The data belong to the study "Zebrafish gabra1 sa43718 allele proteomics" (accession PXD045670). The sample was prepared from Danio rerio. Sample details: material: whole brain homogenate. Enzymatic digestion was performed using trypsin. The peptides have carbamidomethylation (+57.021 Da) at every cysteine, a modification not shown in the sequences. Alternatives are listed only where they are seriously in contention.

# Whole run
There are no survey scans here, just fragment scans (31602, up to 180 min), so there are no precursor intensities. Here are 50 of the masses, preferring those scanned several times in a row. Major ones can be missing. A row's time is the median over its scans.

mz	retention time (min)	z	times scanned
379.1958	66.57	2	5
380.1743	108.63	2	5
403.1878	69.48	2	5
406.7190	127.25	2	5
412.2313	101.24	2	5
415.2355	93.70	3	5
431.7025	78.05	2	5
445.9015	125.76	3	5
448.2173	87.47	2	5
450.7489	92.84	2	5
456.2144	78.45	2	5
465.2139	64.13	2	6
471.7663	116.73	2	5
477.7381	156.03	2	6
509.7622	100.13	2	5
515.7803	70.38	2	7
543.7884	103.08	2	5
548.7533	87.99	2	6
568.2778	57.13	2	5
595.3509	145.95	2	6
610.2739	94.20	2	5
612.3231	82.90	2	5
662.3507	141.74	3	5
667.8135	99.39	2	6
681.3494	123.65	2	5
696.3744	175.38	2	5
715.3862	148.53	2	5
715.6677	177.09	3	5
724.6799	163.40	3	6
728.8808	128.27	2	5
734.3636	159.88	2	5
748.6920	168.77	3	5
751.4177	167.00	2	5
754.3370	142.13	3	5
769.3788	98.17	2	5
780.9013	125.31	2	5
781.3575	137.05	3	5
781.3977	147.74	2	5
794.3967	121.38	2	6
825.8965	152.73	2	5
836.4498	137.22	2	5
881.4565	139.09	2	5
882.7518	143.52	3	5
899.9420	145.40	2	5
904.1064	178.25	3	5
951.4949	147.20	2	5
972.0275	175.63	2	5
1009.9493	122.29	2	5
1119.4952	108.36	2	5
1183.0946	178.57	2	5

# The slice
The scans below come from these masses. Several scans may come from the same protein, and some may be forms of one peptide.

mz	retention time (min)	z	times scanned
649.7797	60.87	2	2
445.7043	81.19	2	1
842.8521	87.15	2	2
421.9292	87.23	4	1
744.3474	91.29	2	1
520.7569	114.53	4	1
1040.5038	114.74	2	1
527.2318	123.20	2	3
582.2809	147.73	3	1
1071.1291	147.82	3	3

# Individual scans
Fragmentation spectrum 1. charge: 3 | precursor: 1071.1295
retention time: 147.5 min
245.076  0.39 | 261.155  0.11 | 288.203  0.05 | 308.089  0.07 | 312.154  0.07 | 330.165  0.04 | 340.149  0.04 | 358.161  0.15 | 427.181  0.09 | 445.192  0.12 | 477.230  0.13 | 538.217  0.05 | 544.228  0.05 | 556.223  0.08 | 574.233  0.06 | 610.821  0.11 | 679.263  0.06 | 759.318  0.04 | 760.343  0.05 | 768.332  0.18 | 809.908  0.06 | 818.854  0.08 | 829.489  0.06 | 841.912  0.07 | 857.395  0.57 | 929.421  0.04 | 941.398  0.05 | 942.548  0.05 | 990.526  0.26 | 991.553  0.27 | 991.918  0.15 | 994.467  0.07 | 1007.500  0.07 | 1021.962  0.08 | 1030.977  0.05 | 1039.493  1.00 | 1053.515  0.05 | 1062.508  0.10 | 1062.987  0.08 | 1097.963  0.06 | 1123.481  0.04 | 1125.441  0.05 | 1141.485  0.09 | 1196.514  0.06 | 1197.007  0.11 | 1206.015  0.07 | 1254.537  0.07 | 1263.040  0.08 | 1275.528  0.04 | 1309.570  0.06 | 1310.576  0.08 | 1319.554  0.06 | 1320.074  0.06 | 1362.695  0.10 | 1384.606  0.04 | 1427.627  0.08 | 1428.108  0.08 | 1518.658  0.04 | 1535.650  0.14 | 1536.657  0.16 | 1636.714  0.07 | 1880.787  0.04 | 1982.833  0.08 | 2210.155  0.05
Rank 1: DELSELDQSNVTEDTPEGEEHPPADSENK
Posterior probability: 99%
What each peak is:
245.076 → b(2)
261.155 → y(2)
330.165 → a(3)
340.149 → b(3)-18
358.161 → b(3)
427.181 → b(4)-18
445.192 → b(4)
477.230 → y(4)
556.223 → b(5)-18
574.233 → b(5)
679.263 → PEGEEH internal
759.318 → y(14)-18^2
760.343 → y(7)
768.332 → y(14)^2
818.854 → y(15)^2
857.395 → y(8)
994.467 → y(9)
1097.963 → y(20)^2
1123.481 → y(10)
1141.485 → y(21)^2
1196.514 → y(22)-18^2
1197.007 → y(22)-17^2
1254.537 → y(23)-17^2
1263.040 → y(23)^2
1309.570 → y(12)
1310.576 → b(24)^2
1319.554 → y(24)^2
1427.627 → y(26)^2
1518.658 → y(14)-17
1535.650 → y(14)
1536.657 → y(14)+i
1636.714 → y(15)
1880.787 → y(17)

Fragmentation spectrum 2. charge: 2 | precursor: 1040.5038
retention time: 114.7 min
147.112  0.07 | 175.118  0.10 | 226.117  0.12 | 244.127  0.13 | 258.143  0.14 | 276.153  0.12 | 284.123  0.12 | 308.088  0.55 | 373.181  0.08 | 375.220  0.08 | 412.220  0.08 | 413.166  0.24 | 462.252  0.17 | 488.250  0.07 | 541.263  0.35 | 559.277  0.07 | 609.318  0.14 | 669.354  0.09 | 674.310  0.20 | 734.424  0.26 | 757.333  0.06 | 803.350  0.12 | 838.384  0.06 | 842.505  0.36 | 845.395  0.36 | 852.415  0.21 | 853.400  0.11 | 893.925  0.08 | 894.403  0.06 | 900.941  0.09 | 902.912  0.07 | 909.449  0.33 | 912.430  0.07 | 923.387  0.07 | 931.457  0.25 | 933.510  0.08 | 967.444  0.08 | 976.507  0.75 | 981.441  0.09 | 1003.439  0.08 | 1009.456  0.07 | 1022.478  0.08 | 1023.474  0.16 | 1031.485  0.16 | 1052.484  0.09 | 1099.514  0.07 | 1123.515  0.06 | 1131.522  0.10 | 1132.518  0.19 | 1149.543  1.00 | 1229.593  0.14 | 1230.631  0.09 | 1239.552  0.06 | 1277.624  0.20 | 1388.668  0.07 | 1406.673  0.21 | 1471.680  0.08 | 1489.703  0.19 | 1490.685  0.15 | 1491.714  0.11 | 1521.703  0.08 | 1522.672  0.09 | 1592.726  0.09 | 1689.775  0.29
Rank 1: FDKPADEKPAEGGEFSVEK
Posterior probability: 90%
What each peak is:
147.112 → y(1)
244.127 → DK internal
258.143 → y(2)-18
276.153 → y(2)
284.123 → PAD internal
373.181 → b(3)-18
375.220 → y(3)
412.220 → DKPA internal
413.166 → PADE internal
462.252 → y(4)
488.250 → b(4)
541.263 → b(10)-18^2
559.277 → b(5)
609.318 → y(5)
674.310 → b(6)
803.350 → b(7)
845.395 → y(16)^2
852.415 → y(8)
853.400 → b(16)^2
893.925 → b(17)-18^2
894.403 → b(17)-17^2
900.941 → y(17)-17^2
902.912 → b(17)^2
909.449 → y(17)^2
931.457 → b(8)
967.444 → b(18)^2
981.441 → y(9)
1031.485 → prec-18^2
1052.484 → y(10)
1099.514 → b(10)
1131.522 → y(11)-18
1132.518 → y(11)-17
1149.543 → y(11)
1277.624 → y(12)
1388.668 → y(13)-18
1406.673 → y(13)
1471.680 → b(14)
1521.703 → y(14)
1592.726 → y(15)
1689.775 → y(16)

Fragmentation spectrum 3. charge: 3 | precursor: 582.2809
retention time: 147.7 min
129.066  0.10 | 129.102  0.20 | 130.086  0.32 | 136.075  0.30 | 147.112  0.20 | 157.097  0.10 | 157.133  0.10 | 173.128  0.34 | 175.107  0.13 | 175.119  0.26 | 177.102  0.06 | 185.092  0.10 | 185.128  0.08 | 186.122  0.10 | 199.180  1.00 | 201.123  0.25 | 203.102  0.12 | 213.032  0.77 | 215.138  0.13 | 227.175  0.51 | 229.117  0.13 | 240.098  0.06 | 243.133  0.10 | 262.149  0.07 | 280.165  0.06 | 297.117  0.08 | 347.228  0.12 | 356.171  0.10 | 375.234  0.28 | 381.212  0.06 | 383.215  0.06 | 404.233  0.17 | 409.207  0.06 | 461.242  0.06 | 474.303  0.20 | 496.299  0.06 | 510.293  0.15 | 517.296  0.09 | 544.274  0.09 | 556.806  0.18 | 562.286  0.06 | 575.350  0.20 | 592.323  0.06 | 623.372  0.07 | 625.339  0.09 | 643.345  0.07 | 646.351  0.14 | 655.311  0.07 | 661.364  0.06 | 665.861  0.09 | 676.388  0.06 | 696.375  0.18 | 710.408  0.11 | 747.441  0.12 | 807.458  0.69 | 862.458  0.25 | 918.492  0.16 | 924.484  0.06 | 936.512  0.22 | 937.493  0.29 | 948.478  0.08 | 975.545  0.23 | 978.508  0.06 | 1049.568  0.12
Rank 1: EQGFETEDIAEIAHR
Posterior probability: 90%
What each peak is:
175.119 → y(1)
240.098 → b(2)-18
297.117 → b(3)-18
383.215 → y(3)
496.299 → y(4)
625.339 → y(5)
696.375 → y(6)
924.484 → y(8)

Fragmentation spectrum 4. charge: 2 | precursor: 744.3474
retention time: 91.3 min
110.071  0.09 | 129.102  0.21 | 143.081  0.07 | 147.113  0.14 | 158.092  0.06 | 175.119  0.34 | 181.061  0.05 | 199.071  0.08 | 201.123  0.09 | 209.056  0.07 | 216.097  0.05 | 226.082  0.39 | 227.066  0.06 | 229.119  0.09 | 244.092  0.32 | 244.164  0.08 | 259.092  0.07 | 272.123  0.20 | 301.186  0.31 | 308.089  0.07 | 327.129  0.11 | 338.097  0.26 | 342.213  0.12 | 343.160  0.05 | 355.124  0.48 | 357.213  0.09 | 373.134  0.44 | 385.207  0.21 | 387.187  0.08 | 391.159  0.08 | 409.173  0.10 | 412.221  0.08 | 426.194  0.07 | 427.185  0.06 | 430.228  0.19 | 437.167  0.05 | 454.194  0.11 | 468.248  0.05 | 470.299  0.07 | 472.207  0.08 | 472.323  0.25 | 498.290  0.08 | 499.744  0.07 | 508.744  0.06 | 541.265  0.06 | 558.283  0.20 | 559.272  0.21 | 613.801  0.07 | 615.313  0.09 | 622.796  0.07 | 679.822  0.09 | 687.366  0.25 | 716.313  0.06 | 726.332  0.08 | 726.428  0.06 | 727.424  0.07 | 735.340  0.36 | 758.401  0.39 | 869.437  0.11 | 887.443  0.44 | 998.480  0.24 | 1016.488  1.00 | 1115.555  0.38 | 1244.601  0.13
Rank 1: ENEVEEAKEEGPK
Posterior probability: 99%
What each peak is:
129.102 → y(1)-18
147.113 → y(1)
201.123 → EV-28 internal
216.097 → a(2)
226.082 → b(2)-18
227.066 → b(2)-17
229.119 → EV internal
244.092 → b(2)
244.164 → y(2)
259.092 → EE internal
301.186 → y(3)
343.160 → NEV internal
355.124 → b(3)-18
373.134 → b(3)
387.187 → KEE internal
412.221 → y(4)-18
430.228 → y(4)
454.194 → b(4)-18
472.207 → b(4)
499.744 → y(9)-18^2
508.744 → y(9)^2
541.265 → y(5)-18
558.283 → y(10)^2
559.272 → y(5)
613.801 → y(11)-18^2
622.796 → y(11)^2
679.822 → y(12)^2
687.366 → y(6)
735.340 → prec-18^2
758.401 → y(7)
869.437 → y(8)-18
887.443 → y(8)
998.480 → y(9)-18
1016.488 → y(9)
1115.555 → y(10)
1244.601 → y(11)

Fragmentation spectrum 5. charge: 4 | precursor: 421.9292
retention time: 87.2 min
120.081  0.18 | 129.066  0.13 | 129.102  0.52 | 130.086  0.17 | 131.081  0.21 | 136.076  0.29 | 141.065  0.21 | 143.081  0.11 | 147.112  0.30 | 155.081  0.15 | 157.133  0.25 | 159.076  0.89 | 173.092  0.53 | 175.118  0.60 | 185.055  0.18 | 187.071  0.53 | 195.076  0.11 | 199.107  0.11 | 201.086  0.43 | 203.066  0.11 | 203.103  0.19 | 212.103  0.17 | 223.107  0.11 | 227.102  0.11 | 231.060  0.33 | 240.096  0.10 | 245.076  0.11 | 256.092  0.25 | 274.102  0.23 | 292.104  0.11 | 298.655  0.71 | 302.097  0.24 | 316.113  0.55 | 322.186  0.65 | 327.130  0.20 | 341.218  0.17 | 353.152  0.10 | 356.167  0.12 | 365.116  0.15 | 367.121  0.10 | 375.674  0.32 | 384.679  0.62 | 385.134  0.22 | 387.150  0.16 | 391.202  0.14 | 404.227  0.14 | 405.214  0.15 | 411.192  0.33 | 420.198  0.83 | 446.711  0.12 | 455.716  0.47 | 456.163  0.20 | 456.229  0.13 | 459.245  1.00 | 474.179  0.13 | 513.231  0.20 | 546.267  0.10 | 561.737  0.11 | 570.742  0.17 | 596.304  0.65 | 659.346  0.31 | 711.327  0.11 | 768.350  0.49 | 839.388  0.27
Rank 1: AEDASADDAAGDHHFR
Posterior probability: 99%
What each peak is:
120.081 → imm F
129.066 → AG internal
131.081 → AS-28 internal
141.065 → AS-18 internal
143.081 → AA internal
159.076 → AS internal
173.092 → a(2)
175.118 → y(1)
187.071 → DA internal
201.086 → b(2)
203.066 → DD-28 internal
231.060 → DD internal
245.076 → ED internal
256.092 → DAS-18 internal
274.102 → DAS internal
298.655 → y(4)^2
302.097 → ADD internal
316.113 → b(3)
322.186 → y(2)
356.167 → y(5)^2
375.674 → y(6)-18^2
384.679 → y(6)^2
387.150 → b(4)
411.192 → y(7)-18^2
420.198 → y(7)^2
446.711 → y(8)-18^2
455.716 → y(8)^2
459.245 → y(3)
474.179 → b(5)
513.231 → y(9)^2
561.737 → y(10)-18^2
570.742 → y(10)^2
596.304 → y(4)
711.327 → y(5)
768.350 → y(6)
839.388 → y(7)

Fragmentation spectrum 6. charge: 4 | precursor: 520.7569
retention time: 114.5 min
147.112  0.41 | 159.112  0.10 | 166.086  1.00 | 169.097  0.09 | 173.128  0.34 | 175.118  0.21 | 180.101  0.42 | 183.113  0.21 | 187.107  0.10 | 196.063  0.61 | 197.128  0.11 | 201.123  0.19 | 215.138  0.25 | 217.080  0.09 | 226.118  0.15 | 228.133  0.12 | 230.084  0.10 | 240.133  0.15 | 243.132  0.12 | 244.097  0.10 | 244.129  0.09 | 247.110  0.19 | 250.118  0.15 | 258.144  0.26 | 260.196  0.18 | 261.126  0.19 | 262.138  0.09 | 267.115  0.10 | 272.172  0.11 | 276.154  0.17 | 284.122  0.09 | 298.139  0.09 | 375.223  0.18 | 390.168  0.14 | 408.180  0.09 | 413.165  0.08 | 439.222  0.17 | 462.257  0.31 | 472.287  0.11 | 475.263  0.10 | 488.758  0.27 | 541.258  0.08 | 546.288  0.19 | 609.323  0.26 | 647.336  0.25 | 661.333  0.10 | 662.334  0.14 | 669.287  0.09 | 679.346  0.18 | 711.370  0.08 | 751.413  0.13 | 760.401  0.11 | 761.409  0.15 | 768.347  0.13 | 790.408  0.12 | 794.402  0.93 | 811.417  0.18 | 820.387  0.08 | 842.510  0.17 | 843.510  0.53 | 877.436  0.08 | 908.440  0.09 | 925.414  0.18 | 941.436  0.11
Same neutral mass as scan 2, in a different charge state and at about the same time. Recurring here: scan 2's y(1), y(2), y(3), y(4) and y(5).
Rank 1: FDKPADEKPAEGGEFSVEK
Posterior probability: 90%
What each peak is:
147.112 → y(1)
258.144 → y(2)-18
276.154 → y(2)
375.223 → y(3)
462.257 → y(4)
609.323 → y(5)

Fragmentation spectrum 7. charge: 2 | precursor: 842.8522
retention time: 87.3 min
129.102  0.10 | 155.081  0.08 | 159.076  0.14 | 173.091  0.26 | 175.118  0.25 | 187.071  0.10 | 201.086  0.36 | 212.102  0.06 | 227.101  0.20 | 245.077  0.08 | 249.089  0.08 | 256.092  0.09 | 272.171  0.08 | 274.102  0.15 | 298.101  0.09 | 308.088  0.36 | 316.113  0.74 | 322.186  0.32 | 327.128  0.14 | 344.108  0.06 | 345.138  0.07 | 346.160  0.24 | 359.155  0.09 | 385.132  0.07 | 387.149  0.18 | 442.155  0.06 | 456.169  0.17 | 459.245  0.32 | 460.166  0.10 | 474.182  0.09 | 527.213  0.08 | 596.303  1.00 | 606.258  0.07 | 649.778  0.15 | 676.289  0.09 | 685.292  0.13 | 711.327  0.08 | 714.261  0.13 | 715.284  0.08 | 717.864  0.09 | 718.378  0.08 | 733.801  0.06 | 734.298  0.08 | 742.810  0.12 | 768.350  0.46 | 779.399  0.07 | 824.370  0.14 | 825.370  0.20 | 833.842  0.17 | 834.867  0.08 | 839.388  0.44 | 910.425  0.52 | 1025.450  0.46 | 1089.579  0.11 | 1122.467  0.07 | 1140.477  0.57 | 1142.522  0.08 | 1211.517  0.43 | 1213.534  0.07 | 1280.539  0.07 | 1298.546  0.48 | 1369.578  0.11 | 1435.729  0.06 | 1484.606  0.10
The same neutral mass as scan 5, at another charge and at about the same time. Shared peaks include that scan's b(5), y(1), y(2), y(3), y(4), y(5), y(6) and y(7).
Rank 1: AEDASADDAAGDHHFR
Posterior probability: 99%
What each peak is:
159.076 → AS internal
173.091 → a(2)
175.118 → y(1)
187.071 → DA internal
201.086 → b(2)
245.077 → ED internal
256.092 → DAS-18 internal
274.102 → DAS internal
298.101 → b(3)-18
316.113 → b(3)
322.186 → y(2)
345.138 → DASA internal
359.155 → a(4)
387.149 → b(4)
456.169 → b(5)-18
459.245 → y(3)
474.182 → b(5)
527.213 → b(6)-18
596.303 → y(4)
606.258 → y(11)^2
649.778 → y(12)^2
676.289 → y(13)-18^2
685.292 → y(13)^2
711.327 → y(5)
733.801 → y(14)-18^2
734.298 → y(14)-17^2
742.810 → y(14)^2
768.350 → y(6)
833.842 → prec-18^2
839.388 → y(7)
910.425 → y(8)
1025.450 → y(9)
1122.467 → y(10)-18
1140.477 → y(10)
1211.517 → y(11)
1280.539 → y(12)-18
1298.546 → y(12)
1369.578 → y(13)
1484.606 → y(14)

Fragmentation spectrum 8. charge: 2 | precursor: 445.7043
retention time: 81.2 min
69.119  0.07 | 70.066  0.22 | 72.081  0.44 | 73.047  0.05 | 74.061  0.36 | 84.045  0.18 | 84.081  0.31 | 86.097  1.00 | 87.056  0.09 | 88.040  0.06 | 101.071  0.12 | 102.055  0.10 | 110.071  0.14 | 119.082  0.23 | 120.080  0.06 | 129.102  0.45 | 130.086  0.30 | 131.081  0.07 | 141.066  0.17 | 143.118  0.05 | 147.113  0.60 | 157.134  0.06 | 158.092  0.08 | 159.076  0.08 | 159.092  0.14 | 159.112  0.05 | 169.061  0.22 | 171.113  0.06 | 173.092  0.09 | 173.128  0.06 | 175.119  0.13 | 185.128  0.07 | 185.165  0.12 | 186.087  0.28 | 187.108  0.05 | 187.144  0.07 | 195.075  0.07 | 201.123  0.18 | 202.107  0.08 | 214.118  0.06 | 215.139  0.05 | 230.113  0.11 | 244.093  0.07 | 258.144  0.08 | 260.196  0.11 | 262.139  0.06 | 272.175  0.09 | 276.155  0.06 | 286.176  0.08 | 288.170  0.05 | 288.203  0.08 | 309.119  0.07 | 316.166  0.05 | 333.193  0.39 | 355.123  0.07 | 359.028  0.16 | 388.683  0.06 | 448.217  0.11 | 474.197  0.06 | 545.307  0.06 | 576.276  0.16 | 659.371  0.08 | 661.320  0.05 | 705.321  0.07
Rank 1: ANEGADWK
Posterior probability: 99%
What each peak is:
84.045 → imm E-18
84.081 → imm K-17
87.056 → imm N
88.040 → imm D
102.055 → imm E
129.102 → y(1)-18
130.086 → y(1)-17
147.113 → y(1)
158.092 → a(2)
159.092 → imm W
169.061 → b(2)-17
186.087 → b(2)
244.093 → GAD internal
316.166 → y(2)-17
333.193 → y(2)
355.123 → b(4)-17
448.217 → y(3)
576.276 → y(5)
705.321 → y(6)

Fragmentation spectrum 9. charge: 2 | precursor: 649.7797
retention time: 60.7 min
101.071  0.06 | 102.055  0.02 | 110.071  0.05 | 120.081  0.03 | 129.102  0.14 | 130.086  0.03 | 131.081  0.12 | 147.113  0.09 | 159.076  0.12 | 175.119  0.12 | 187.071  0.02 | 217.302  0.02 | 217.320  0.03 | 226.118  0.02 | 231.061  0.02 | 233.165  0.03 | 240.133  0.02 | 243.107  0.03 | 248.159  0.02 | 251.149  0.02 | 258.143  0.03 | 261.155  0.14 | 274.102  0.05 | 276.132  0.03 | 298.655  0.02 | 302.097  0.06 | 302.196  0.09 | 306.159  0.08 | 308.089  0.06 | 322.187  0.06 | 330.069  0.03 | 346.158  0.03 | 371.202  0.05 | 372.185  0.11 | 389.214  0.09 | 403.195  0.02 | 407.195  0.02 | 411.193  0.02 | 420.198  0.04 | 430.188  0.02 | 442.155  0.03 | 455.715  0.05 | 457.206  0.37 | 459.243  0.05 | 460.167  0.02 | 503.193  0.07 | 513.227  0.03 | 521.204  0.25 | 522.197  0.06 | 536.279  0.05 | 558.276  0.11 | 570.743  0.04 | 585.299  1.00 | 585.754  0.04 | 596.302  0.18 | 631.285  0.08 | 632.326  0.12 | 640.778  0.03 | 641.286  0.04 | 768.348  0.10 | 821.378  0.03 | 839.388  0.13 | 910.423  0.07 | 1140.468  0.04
Compared with scan 5, the neutral mass is about 386.14 Da lighter. Shared peaks include that scan's y(3), y(4), y(6), y(7), y(7)^2, y(8)^2, y(9)^2 and y(10)^2.
Rank 1: SADDAAGDHHFR
Posterior probability: 99%
What each peak is:
110.071 → imm H
120.081 → imm F
131.081 → a(2)
159.076 → b(2)
175.119 → y(1)
274.102 → b(3)
302.097 → ADD internal
322.187 → y(2)
411.193 → y(7)-18^2
420.198 → y(7)^2
442.155 → b(5)-18
455.715 → y(8)^2
459.243 → y(3)
460.167 → b(5)
513.227 → y(9)^2
570.743 → y(10)^2
596.302 → y(4)
640.778 → prec-18^2
768.348 → y(6)
821.378 → y(7)-18
839.388 → y(7)
910.423 → y(8)
1140.468 → y(10)

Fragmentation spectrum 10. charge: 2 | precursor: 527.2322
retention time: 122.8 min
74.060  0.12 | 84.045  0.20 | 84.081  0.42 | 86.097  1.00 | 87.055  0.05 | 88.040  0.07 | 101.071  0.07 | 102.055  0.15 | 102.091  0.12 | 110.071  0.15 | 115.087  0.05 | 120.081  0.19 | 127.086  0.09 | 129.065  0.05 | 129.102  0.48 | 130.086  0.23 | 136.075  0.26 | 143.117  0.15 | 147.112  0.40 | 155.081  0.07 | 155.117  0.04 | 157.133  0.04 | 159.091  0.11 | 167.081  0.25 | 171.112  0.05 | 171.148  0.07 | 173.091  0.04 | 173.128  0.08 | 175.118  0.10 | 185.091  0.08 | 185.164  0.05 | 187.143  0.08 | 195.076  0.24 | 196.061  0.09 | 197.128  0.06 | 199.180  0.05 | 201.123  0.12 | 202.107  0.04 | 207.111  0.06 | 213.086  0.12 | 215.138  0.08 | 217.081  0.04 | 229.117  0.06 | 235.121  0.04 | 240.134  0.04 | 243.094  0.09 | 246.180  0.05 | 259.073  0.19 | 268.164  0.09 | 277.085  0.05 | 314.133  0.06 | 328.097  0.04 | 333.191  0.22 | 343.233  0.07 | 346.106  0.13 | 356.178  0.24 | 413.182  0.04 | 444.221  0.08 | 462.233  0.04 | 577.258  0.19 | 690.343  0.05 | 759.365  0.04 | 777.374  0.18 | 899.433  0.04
Rank 1: EM[Oxidation]SLDEWK
Posterior probability: 99%
What each peak is:
84.045 → imm E-18
84.081 → imm K-17
86.097 → imm L/I
88.040 → imm D
102.055 → a(1)
129.102 → y(1)-18
130.086 → y(1)-17
147.112 → y(1)
159.091 → imm W
213.086 → b(2)-64
259.073 → b(2)-18
277.085 → b(2)
333.191 → y(2)
346.106 → b(3)-18
444.221 → y(3)-18
462.233 → y(3)
577.258 → y(4)
690.343 → y(5)
759.365 → y(6)-18
777.374 → y(6)

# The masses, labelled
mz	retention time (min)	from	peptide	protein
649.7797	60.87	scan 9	SADDAAGDHHFR	serbp1a
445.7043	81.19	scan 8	ANEGADWK	serbp1a
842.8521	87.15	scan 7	AEDASADDAAGDHHFR	serbp1a
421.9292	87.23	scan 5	AEDASADDAAGDHHFR	serbp1a
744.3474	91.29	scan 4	ENEVEEAKEEGPK	serbp1a
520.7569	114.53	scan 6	FDKPADEKPAEGGEFSVEK	serbp1a
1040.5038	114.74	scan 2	FDKPADEKPAEGGEFSVEK	serbp1a
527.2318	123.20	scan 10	EM[Oxidation]SLDEWK	serbp1a
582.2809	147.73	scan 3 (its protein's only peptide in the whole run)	EQGFETEDIAEIAHR	adkb (rests on one peptide)
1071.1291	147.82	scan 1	DELSELDQSNVTEDTPEGEEHPPADSENK	serbp1a

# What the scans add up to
- Scans 1, 2, 4, 5, 6, 7, 8, 9 and 10: 7 peptides of SERPINE1 mRNA-binding protein 1 isoform X1 (serbp1a, F1Q5Q3). These scans cover residues 139-157, 225-274, 291-298 and 308-323 of its 392 residues.